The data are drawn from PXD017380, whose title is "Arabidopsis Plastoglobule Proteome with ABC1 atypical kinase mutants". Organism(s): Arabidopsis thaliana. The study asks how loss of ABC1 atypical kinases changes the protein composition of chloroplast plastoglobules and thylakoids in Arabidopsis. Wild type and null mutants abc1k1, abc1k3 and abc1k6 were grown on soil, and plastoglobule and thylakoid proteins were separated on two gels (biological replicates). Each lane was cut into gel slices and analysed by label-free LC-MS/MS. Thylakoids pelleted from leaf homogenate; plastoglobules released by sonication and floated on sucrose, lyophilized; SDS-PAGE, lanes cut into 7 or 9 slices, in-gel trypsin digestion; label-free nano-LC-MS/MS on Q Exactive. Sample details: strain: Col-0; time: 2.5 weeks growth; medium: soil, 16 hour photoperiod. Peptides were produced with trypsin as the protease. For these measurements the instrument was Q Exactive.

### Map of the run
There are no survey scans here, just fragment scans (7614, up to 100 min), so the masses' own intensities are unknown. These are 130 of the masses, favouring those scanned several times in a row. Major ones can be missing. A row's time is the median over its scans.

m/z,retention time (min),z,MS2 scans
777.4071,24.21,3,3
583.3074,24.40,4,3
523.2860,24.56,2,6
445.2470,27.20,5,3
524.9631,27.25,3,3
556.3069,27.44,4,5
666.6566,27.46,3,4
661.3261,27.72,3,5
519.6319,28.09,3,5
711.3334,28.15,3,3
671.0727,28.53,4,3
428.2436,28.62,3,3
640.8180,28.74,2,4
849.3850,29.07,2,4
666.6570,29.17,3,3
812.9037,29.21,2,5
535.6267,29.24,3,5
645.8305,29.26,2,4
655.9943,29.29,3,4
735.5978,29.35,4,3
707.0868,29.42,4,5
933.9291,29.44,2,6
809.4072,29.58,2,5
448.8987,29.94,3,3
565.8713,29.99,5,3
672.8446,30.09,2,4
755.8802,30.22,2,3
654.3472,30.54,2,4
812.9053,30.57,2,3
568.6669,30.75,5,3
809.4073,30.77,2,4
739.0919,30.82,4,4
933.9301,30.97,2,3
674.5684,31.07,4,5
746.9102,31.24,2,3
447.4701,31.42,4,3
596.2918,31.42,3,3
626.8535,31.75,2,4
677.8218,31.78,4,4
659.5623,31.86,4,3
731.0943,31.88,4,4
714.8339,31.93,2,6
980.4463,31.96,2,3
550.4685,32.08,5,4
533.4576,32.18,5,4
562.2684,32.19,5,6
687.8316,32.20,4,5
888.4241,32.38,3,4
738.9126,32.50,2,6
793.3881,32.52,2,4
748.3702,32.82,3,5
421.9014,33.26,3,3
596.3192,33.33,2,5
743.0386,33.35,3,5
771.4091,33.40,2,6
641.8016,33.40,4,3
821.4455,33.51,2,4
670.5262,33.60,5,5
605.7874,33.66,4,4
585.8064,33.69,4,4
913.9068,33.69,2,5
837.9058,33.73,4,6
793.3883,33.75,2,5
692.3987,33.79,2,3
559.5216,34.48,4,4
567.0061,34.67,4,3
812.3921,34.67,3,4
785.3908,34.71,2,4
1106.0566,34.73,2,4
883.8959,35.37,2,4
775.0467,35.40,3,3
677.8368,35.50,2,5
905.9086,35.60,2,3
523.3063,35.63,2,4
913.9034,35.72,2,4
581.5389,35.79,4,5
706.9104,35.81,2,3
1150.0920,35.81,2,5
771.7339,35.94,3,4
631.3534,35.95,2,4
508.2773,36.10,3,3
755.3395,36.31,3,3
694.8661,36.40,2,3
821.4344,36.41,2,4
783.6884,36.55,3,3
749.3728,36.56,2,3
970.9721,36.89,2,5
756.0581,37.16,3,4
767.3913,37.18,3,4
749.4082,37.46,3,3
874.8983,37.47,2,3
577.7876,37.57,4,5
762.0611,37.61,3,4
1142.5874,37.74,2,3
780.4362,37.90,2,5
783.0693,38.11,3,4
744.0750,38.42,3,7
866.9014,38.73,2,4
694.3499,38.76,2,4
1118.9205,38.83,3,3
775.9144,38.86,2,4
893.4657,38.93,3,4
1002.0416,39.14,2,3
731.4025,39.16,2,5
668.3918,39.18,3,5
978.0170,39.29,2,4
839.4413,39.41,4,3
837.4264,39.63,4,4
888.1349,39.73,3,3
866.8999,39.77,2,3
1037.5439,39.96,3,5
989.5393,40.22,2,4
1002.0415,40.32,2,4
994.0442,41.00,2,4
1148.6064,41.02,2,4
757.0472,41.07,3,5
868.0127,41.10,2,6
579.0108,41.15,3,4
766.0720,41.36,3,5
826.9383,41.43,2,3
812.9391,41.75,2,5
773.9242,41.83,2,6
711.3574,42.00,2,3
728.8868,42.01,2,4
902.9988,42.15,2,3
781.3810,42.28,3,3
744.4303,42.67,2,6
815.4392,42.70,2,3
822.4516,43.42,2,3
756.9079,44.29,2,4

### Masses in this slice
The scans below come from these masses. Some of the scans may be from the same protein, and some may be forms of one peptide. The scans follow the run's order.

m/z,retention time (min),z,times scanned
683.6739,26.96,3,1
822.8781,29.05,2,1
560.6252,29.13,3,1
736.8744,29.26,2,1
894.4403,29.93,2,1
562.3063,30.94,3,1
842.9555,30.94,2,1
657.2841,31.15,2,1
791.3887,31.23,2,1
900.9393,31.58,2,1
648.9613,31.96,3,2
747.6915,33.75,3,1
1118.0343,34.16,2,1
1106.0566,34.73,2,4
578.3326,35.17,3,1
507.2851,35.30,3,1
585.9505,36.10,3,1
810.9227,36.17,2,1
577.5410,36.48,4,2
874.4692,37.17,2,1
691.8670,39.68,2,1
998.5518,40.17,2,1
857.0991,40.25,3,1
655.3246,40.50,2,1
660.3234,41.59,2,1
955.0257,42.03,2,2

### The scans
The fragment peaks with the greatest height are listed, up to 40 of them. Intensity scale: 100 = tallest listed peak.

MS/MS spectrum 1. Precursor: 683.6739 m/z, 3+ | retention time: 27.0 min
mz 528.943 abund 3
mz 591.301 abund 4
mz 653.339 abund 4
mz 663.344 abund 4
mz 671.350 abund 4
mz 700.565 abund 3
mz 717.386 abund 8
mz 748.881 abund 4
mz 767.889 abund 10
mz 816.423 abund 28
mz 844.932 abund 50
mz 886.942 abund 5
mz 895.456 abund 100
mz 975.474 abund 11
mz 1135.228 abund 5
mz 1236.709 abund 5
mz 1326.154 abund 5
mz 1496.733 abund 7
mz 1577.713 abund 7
Fragment annotation: {"y11^2": 653.34, "y13^2 +TQ": 767.89, "y14^2 +P": 816.42, "y15^2 +G": 844.93, "y16^2 +T": 895.46, "y17^2 +C(cam)": 975.47, "y16-NH3^2": 886.94}
Sequence: VC(cam)TGPTQTRPLSEEQAFK 90%

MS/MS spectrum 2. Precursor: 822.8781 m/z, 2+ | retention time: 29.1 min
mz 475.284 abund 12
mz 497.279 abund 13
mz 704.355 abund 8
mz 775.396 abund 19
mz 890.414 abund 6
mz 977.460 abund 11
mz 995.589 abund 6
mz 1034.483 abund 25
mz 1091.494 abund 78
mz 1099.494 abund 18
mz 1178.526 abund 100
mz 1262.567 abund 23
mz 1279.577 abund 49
Fragment annotation: {"y4": 475.28, "y6 +ND": 704.36, "y7 +A": 775.40, "y8 +D": 890.41, "y9 +S": 977.46, "y10 +G": 1034.48, "y11 +G": 1091.49, "y12 +S": 1178.53, "y13 +T": 1279.58, "y13-NH3": 1262.57}
Sequence: AFFTSGGSDANDTQVK 99%

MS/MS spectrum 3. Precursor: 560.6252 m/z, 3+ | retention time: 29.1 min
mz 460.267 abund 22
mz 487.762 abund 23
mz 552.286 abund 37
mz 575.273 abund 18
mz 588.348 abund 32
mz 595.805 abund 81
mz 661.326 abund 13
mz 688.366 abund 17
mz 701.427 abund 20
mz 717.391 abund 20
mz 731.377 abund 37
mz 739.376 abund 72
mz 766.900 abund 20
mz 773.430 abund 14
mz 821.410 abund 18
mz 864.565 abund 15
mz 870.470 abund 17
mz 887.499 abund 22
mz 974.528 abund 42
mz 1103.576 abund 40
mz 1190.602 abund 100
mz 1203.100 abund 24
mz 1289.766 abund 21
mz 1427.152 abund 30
Fragment annotation: {"y5": 588.35, "y6 +I": 701.43, "y8 +GE": 887.50, "y9 +S": 974.53, "y9^2": 487.76, "y10 +E": 1103.58, "y10^2": 552.29, "y11 +S": 1190.60, "y11^2": 595.81, "y14^2 +SAL": 731.38, "y15^2 +A": 766.90, "y8-NH3": 870.47}
Sequence: FASALSESGEIKVEGR 99%

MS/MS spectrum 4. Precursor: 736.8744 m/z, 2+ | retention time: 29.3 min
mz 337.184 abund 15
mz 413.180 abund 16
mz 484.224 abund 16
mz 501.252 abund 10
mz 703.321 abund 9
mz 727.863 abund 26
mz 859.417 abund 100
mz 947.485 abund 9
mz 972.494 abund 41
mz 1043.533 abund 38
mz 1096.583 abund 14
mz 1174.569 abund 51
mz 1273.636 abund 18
Fragment annotation: {"y6": 703.32, "y8 +GV": 859.42, "y9 +I": 972.49, "y10 +A": 1043.53, "y11 +M": 1174.57, "y12 +V": 1273.64, "b5": 501.25, "b4-NH3": 413.18, "b5-NH3": 484.22, "precursor-H2O^2": 727.86}
Sequence: QAVMAIGVDEQPSK 90%

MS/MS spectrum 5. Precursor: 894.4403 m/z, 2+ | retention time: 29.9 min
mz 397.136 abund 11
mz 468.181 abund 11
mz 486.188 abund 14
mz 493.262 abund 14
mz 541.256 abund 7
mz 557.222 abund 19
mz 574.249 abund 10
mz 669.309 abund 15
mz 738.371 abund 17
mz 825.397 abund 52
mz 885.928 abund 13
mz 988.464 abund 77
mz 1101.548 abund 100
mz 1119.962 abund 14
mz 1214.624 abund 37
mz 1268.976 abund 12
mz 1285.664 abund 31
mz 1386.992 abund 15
Fragment annotation: {"y5": 493.26, "y8 +SGT": 738.37, "y9 +S": 825.40, "y10 +Y": 988.46, "y11 +L": 1101.55, "y12 +L": 1214.62, "y13 +A": 1285.66, "b6": 574.25, "b5-NH3": 486.19, "b6-NH3": 557.22, "precursor-NH3^2": 885.93}
Sequence: QSDTAALLYSSGTTGTSK 90%

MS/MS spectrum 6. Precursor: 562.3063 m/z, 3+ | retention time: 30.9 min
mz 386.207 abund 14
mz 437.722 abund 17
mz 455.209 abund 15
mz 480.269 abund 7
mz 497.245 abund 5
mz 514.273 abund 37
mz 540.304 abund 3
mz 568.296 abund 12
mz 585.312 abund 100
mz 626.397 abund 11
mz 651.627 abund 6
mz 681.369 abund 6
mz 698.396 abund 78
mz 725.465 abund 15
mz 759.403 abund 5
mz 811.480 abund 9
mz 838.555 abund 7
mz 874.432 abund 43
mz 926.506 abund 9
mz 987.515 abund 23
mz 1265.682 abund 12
Fragment annotation: {"y4": 514.27, "y5 +A": 585.31, "y6 +L": 698.40, "y7 +I": 811.48, "y8 +D": 926.51, "y11 +PLE": 1265.68, "b6": 759.40, "b7 +D": 874.43, "b7^2": 437.72, "b8 +I": 987.52, "y4-NH3": 497.25, "y6-NH3": 681.37, "internal PLEDI": 568.30}
Sequence: YQKPLEDILAQNPR 90%

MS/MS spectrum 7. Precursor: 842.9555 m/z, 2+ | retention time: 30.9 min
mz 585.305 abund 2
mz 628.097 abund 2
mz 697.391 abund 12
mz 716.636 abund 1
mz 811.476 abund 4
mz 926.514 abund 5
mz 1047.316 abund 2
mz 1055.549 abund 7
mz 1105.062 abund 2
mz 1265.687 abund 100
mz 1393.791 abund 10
Same neutral mass as scan 6, in a different charge state and at about the same time. Recurring here: that scan's y5, y7, y8 and y11.
Fragment annotation: {"y5": 585.31, "y7 +IL": 811.48, "y8 +D": 926.51, "y9 +E": 1055.55, "y11 +PL": 1265.69, "y12 +K": 1393.79, "y12^2": 697.39}
Sequence: YQKPLEDILAQNPR 90%

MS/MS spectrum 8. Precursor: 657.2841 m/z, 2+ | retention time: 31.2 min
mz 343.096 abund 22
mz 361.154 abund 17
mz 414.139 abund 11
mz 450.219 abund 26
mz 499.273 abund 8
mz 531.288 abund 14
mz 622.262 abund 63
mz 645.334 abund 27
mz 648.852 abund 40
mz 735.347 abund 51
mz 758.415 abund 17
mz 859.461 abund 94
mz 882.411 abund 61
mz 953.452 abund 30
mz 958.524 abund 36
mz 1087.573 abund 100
Fragment annotation: {"y4": 450.22, "y6 +GD": 622.26, "y7 +L": 735.35, "y8 +F": 882.41, "y9 +A": 953.45, "b4-H2O": 414.14}
Sequence: EAC(cam)AFLGDGMSR 90%
Probable second peptide in the scan: QVEVTINGIGER, 2+, precursor 657.86. Ions: y5 531.29, y6 645.33, y7 758.42, y8 859.46, y10 1087.57

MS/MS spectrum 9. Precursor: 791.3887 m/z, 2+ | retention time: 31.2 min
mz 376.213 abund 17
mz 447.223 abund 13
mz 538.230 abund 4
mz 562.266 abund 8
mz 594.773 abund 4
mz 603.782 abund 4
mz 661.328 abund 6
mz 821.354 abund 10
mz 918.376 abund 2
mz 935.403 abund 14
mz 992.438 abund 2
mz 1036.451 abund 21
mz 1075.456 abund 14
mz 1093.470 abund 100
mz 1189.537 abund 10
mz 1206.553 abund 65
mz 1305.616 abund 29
Fragment annotation: {"y5": 562.27, "y6 +V": 661.33, "y7 +C(cam)": 821.35, "y8 +N": 935.40, "y9 +T": 1036.45, "y10 +G": 1093.47, "y11 +L": 1206.55, "y11^2": 603.78, "y12 +V": 1305.62, "y8-NH3": 918.38, "y10-H2O": 1075.46, "y10-H2O^2": 538.23, "y11-NH3": 1189.54, "y11-H2O^2": 594.77}
Sequence: LYVLGTNC(cam)VDNGTR 99%

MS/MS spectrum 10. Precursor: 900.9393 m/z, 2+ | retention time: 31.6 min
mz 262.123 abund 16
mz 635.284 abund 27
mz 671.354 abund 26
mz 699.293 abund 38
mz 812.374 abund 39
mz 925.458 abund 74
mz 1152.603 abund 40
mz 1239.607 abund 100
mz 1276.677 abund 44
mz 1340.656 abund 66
Fragment annotation: {"y6": 699.29, "y7 +I": 812.37, "y8 +I": 925.46, "y10 +QV": 1152.60, "y11 +S": 1239.61, "y12 +T": 1340.66}
Sequence: GAANFTSQVIIMNHP(ox)GQ 55% / GAANFTSQVIIM(ox)NHPGQ 30%

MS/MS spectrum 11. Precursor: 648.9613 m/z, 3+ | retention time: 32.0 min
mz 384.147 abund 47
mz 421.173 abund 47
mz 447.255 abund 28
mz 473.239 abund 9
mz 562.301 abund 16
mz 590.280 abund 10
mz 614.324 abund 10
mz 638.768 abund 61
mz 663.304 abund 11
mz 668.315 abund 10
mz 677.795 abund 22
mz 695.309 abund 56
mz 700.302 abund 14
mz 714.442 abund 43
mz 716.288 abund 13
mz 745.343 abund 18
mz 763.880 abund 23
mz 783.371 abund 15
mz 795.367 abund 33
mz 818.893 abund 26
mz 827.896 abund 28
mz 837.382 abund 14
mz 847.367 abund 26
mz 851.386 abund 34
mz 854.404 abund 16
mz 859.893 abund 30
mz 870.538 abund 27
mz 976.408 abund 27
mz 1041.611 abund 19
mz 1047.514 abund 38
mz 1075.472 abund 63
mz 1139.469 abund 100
Fragment annotation: {"y5": 700.30, "y6 +F": 847.37, "y7 +E": 976.41, "y8 +Y": 1139.47, "y9^2 +H": 638.77, "y10^2 +L": 695.31, "y12^2 +TV": 795.37, "y13^2 +E": 859.89, "y6-CH4SO": 783.37, "y8-CH4SO": 1075.47, "y13-CH4SO^2": 827.90, "y13-NH3^2": 851.39}
Sequence: EPETVLHYEFM(ox)QDYK 99%

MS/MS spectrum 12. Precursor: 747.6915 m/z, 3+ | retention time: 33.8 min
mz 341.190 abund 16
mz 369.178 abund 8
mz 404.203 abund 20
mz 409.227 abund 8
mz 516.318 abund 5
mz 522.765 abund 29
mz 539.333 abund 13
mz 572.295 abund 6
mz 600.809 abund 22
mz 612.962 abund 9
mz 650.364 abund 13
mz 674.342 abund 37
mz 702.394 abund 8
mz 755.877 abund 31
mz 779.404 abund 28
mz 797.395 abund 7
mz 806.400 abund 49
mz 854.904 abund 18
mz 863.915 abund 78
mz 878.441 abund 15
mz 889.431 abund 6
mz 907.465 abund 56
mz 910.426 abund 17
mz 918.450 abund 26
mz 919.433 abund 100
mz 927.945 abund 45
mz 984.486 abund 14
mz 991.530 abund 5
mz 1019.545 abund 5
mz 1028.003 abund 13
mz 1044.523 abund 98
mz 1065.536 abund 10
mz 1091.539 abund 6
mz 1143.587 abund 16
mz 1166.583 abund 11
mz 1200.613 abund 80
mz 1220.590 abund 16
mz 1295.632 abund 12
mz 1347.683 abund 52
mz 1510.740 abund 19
Fragment annotation: {"y5": 650.36, "y6 +E": 779.40, "y7 +Q": 907.47, "y8 +H": 1044.52, "y8^2": 522.77, "y9 +V": 1143.59, "y9^2": 572.30, "y10 +G": 1200.61, "y10^2": 600.81, "y11 +F": 1347.68, "y11^2": 674.34, "y12 +Y": 1510.74, "y12^2": 755.88, "y13^2 +T": 806.40, "y14^2 +D": 863.92, "y15^2 +Q": 927.95, "y16^2 +L": 984.49, "y17^2 +S": 1028.00, "y13-H2O^2": 797.40, "y14-H2O^2": 854.90, "y15-NH3^2": 919.43, "b4-H2O": 369.18}
Sequence: ADSLQDTYFGVHQEQLYAR 99%

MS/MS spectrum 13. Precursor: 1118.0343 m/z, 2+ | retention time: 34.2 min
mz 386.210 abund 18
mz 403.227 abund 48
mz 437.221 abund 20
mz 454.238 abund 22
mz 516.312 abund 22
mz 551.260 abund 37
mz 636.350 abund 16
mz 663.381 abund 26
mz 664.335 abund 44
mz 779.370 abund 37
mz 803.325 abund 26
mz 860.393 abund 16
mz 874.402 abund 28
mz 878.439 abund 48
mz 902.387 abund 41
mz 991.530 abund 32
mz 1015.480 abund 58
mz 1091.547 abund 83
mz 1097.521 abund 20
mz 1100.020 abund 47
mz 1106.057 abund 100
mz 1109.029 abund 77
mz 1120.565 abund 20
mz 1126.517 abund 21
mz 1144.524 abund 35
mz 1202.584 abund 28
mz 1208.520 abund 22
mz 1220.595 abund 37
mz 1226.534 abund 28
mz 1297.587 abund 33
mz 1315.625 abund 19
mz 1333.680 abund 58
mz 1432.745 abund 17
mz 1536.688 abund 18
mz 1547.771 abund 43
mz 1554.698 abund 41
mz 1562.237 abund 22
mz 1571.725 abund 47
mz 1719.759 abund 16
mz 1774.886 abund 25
Fragment annotation: no assignments
Sequence: not identified

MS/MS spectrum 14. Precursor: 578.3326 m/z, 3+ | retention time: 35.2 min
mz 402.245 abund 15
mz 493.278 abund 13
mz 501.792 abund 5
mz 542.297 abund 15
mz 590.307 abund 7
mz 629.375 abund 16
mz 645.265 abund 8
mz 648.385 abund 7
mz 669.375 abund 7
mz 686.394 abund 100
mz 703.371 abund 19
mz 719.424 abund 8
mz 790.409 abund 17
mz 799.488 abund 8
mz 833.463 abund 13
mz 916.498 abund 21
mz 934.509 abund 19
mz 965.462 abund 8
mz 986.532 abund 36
Fragment annotation: {"y3 +LNR": 402.25, "y5 +NL": 629.38, "y6 +G": 686.39, "y7 +I": 799.49, "b6": 648.39, "b7 +A": 719.42, "b8 +N": 833.46, "b9 +T": 934.51, "y6-NH3": 669.38, "b9-H2O": 916.50}
Sequence: IVNAHLANTIGNLLNR 90%

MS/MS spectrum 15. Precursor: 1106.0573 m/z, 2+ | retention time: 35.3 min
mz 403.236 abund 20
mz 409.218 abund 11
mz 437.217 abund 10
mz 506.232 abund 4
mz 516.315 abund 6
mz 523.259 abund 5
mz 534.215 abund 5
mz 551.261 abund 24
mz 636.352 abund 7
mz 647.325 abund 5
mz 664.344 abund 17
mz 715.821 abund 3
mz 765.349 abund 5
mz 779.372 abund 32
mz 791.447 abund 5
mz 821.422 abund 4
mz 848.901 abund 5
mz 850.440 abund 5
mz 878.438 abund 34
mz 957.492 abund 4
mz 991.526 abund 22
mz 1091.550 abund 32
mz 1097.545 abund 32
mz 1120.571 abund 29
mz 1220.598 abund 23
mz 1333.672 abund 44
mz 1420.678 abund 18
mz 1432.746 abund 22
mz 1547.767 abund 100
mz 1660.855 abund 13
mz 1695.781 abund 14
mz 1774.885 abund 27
Fragment annotation: {"y4": 403.24, "y5 +I": 516.32, "y7 +QF": 791.45, "y10 +GNE": 1091.55, "y11 +E": 1220.60, "y12 +L": 1333.67, "y13 +V": 1432.75, "y14 +D": 1547.77, "y15 +I": 1660.86, "y16 +N": 1774.89, "b4": 437.22, "b5 +N": 551.26, "b6 +I": 664.34, "b7 +D": 779.37, "b8 +V": 878.44, "b9 +L": 991.53, "b10 +E": 1120.57, "b13 +GNE": 1420.68, "b15 +QF": 1695.78, "b6-NH3": 647.33, "a4": 409.22, "a6": 636.35, "a8": 850.44, "precursor-NH3^2": 1097.55}
Sequence: LGEHNIDVLEGNEQFINAAK 99%

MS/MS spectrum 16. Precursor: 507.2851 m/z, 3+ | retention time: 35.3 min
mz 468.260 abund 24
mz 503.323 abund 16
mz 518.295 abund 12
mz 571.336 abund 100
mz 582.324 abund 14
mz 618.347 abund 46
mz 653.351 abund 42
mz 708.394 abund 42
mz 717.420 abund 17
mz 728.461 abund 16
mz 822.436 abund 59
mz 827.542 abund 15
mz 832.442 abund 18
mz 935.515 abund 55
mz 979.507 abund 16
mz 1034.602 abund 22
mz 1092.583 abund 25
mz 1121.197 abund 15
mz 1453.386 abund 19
Fragment annotation: {"y4": 571.34, "y5 +H": 708.39, "y6 +N": 822.44, "y7 +L": 935.52, "y7^2": 468.26, "y8 +V": 1034.60, "y9^2 +E": 582.32, "y11^2 +AA": 653.35}
Sequence: LTAAEVLNHPWIR 99%

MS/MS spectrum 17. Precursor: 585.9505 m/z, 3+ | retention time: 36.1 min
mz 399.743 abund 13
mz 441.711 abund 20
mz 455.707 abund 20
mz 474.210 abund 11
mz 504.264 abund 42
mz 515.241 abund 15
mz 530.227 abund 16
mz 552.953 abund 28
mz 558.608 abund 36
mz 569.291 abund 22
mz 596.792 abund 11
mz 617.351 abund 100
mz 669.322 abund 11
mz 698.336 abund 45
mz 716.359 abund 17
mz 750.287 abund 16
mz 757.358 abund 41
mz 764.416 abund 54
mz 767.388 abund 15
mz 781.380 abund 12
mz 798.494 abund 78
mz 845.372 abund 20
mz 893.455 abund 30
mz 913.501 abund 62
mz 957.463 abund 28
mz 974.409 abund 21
Fragment annotation: {"y4": 504.26, "y5 +L": 617.35, "y6 +F": 764.42, "y7 +E": 893.46, "y12^2": 757.36, "b5-H2O": 569.29, "b6-H2O": 698.34, "b7-H2O": 845.37, "b8-H2O": 974.41}
Sequence: ELSKEEM(ox)EFLDEIK 90%

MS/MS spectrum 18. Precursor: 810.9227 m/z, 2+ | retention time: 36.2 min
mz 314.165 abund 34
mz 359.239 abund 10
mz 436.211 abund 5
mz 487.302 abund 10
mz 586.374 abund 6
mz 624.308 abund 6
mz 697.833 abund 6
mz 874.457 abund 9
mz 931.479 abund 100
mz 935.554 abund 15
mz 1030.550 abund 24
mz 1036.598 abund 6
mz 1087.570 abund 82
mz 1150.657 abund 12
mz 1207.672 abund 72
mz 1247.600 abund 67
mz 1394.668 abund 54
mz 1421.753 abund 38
Fragment annotation: {"y3 +ALR": 359.24, "y4 +Q": 487.30, "y5 +V": 586.37, "y7 +C(cam)Q": 874.46, "y8 +G": 931.48, "y9 +V": 1030.55, "y10 +G": 1087.57, "y11 +C(cam)": 1247.60, "y11^2": 624.31, "y12 +F": 1394.67, "y12^2": 697.83}
Sequence: LLFC(cam)GVGC(cam)QVQALR 99%

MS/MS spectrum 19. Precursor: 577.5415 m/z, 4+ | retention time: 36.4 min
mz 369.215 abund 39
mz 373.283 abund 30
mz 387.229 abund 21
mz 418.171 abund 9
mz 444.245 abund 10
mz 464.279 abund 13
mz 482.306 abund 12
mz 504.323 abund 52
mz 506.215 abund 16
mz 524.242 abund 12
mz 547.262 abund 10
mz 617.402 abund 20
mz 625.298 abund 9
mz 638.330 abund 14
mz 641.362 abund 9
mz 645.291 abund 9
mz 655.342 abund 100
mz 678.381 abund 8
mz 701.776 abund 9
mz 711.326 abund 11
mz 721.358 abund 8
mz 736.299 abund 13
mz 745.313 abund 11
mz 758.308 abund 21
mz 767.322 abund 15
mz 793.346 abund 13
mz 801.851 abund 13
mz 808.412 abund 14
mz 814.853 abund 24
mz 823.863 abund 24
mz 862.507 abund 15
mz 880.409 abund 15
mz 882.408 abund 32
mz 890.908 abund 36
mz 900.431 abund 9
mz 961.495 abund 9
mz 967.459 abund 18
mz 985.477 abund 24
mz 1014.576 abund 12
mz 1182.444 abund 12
Fragment annotation: no assignments
Sequence: not identified

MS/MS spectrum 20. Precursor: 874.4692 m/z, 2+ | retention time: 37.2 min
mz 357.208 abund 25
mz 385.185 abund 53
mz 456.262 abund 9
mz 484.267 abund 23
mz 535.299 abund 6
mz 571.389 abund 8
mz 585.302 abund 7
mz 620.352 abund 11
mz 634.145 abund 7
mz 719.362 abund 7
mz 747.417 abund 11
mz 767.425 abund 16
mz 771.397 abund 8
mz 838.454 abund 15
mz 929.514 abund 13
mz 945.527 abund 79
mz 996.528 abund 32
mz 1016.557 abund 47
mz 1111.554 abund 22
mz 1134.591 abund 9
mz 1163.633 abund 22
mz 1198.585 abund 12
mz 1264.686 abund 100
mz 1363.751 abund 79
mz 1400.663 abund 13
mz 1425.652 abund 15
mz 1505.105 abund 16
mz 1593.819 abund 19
Fragment annotation: {"y7": 747.42, "y9 +PT": 945.53, "y10 +A": 1016.56, "y11 +F": 1163.63, "y12 +T": 1264.69, "y13 +V": 1363.75, "b4": 385.19, "b5 +V": 484.27, "b6 +T": 585.30, "y3-H2O": 357.21, "a5": 456.26}
Sequence: PGMVVTFAPTGLTTEVK 90%

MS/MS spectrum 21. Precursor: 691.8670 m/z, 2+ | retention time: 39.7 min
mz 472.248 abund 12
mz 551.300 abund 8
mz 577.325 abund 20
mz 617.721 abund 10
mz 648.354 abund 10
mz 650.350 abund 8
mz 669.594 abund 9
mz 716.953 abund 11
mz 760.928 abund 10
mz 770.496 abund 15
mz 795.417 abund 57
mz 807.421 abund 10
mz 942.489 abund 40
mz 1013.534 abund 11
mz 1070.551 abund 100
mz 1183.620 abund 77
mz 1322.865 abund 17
Fragment annotation: {"y6": 648.35, "y7 +F": 795.42, "y8 +F": 942.49, "y9 +A": 1013.53, "y10 +G": 1070.55, "y11 +L": 1183.62}
Sequence: AQLGAFFAGMTIR 99%

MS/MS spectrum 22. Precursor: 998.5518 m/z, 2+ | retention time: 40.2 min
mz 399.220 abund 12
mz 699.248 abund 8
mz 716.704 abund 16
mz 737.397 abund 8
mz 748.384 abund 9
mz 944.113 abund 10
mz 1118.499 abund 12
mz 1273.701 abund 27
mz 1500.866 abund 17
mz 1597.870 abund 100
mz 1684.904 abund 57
Fragment annotation: {"y12": 1273.70, "y15 +PNL": 1597.87, "y16 +S": 1684.90, "b4": 399.22}
Sequence: PTLSPNLNTLELIEASGVK 60%

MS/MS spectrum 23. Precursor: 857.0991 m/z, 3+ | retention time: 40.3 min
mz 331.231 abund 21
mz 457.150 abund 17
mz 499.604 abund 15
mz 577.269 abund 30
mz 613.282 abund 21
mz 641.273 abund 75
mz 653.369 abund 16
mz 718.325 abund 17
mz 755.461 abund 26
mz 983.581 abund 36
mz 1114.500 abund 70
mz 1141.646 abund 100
Fragment annotation: {"y3 +IAK": 331.23, "y7": 755.46, "y9 +DL": 983.58, "y11 +SA": 1141.65, "b4": 457.15, "b6 +LA": 641.27, "b11": 1114.50}
Sequence: GHDM(ox)LAPFTAGWQSADLDPLVIAK 90%

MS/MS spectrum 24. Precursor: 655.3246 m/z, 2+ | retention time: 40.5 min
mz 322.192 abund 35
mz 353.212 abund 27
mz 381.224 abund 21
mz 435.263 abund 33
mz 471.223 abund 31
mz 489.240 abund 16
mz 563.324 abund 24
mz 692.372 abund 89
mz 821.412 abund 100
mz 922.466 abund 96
Fragment annotation: {"y2 +FR": 322.19, "y4 +QI": 563.32, "y5 +E": 692.37, "y6 +E": 821.41, "y7 +T": 922.47, "b4": 489.24, "b4-H2O": 471.22}
Sequence: (pyro)-QYLTEEQIFR 99%

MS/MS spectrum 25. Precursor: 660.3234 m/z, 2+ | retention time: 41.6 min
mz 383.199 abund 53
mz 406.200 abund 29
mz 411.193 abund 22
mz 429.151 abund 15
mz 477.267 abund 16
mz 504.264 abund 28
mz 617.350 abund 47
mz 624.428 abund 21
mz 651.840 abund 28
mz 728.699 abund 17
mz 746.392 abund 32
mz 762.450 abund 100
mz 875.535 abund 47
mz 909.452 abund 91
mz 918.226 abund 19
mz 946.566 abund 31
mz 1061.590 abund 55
Fragment annotation: {"y4": 504.26, "y5 +L": 617.35, "y6 +E": 746.39, "y7 +Y": 909.45}
Sequence: (pyro)-QDAIYELVEEK 90%

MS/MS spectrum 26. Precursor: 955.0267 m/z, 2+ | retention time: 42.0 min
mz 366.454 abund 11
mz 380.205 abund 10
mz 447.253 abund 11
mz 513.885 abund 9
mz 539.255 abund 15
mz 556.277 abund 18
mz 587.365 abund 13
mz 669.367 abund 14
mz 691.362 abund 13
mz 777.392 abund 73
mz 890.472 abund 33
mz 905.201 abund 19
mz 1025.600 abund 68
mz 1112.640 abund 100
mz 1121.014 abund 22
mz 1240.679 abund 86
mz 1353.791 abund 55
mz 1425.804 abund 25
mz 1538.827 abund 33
Fragment annotation: {"y5": 587.37, "y9": 1025.60, "y10 +S": 1112.64, "y11 +Q": 1240.68, "y12 +I": 1353.79, "y14 +NA": 1538.83, "b6": 556.28, "b7 +I": 669.37, "b6-NH3": 539.26}
Sequence: DAALNAIQSPLLDIGIER 90%

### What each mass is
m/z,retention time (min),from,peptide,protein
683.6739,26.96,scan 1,VC(cam)TGPTQTRPLSEEQAFK,Anthranilate phosphoribosyltransferase (F4I5H7)
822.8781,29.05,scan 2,AFFTSGGSDANDTQVK,POP2
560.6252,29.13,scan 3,FASALSESGEIKVEGR,PGDH3
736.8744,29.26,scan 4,QAVMAIGVDEQPSK,PGDH3
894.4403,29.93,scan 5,QSDTAALLYSSGTTGTSK,4CLL7
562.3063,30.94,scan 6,YQKPLEDILAQNPR,OVA1
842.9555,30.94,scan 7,YQKPLEDILAQNPR,OVA1
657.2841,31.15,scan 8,EAC(cam)AFLGDGMSR,HCAR
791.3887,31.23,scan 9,LYVLGTNC(cam)VDNGTR,HCAR
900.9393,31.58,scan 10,GAANFTSQVIIMNHP(ox)GQ (site uncertain),A1
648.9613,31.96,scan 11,EPETVLHYEFM(ox)QDYK,HCAR
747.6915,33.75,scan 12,ADSLQDTYFGVHQEQLYAR,HCAR
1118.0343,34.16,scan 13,unassigned,-
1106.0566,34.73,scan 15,LGEHNIDVLEGNEQFINAAK,"Trypsin (P00761) of Sus scrofa, a contaminant"
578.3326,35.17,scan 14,IVNAHLANTIGNLLNR,OVA1
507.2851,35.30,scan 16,LTAAEVLNHPWIR,CPK3
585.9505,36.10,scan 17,ELSKEEM(ox)EFLDEIK,VDE1
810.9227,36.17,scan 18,LLFC(cam)GVGC(cam)QVQALR,HCAR
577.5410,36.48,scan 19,unassigned,-
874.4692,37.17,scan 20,PGMVVTFAPTGLTTEVK,A1
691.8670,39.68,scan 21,AQLGAFFAGMTIR,Anthranilate phosphoribosyltransferase (F4I5H7)
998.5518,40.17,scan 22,PTLSPNLNTLELIEASGVK (uncertain),"HCAR, if the peptide is right"
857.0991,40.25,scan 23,GHDM(ox)LAPFTAGWQSADLDPLVIAK,POP2
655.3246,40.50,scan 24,(pyro)-QYLTEEQIFR,G6PD1
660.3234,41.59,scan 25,(pyro)-QDAIYELVEEK,ISPH
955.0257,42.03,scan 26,DAALNAIQSPLLDIGIER,FTSZ2-1 (or a close relative)

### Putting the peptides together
- Scans 1 and 21: 2 peptides of Anthranilate phosphoribosyltransferase (At1g70570, F4I5H7). These scans cover residues 104-121 and 143-155 of its 632 residues.
- Scans 2 and 23: 2 peptides of Gamma-aminobutyrate transaminase POP2, mitochondrial (POP2, Q94CE5). These scans cover residues 52-75 and 152-167 of its 504 residues.
- Scans 3 and 4: 2 peptides of D-3-phosphoglycerate dehydrogenase 3, chloroplastic (PGDH3, Q9LT69). These scans cover residues 477-492 and 555-568 of its 588 residues.
- Scans 6, 7 and 14: 2 peptides of Methionine--tRNA ligase, chloroplastic/mitochondrial (OVA1, Q9M2T9). These scans cover residues 233-246 and 413-428 of its 616 residues.
- Scans 8, 9, 11, 12 and 18: 5 peptides of 7-hydroxymethyl chlorophyll a reductase, chloroplastic (HCAR, Q8GS60). These scans cover residues 78-89, 104-122, 204-217, 228-241 and 254-268 of its 462 residues. Scan 22 may belong here too.
- Scans 10 and 20: 2 peptides of Elongation factor 1-alpha 1 (A1, P0DH99). These scans cover residues 262-278 and 324-340 of its 449 residues.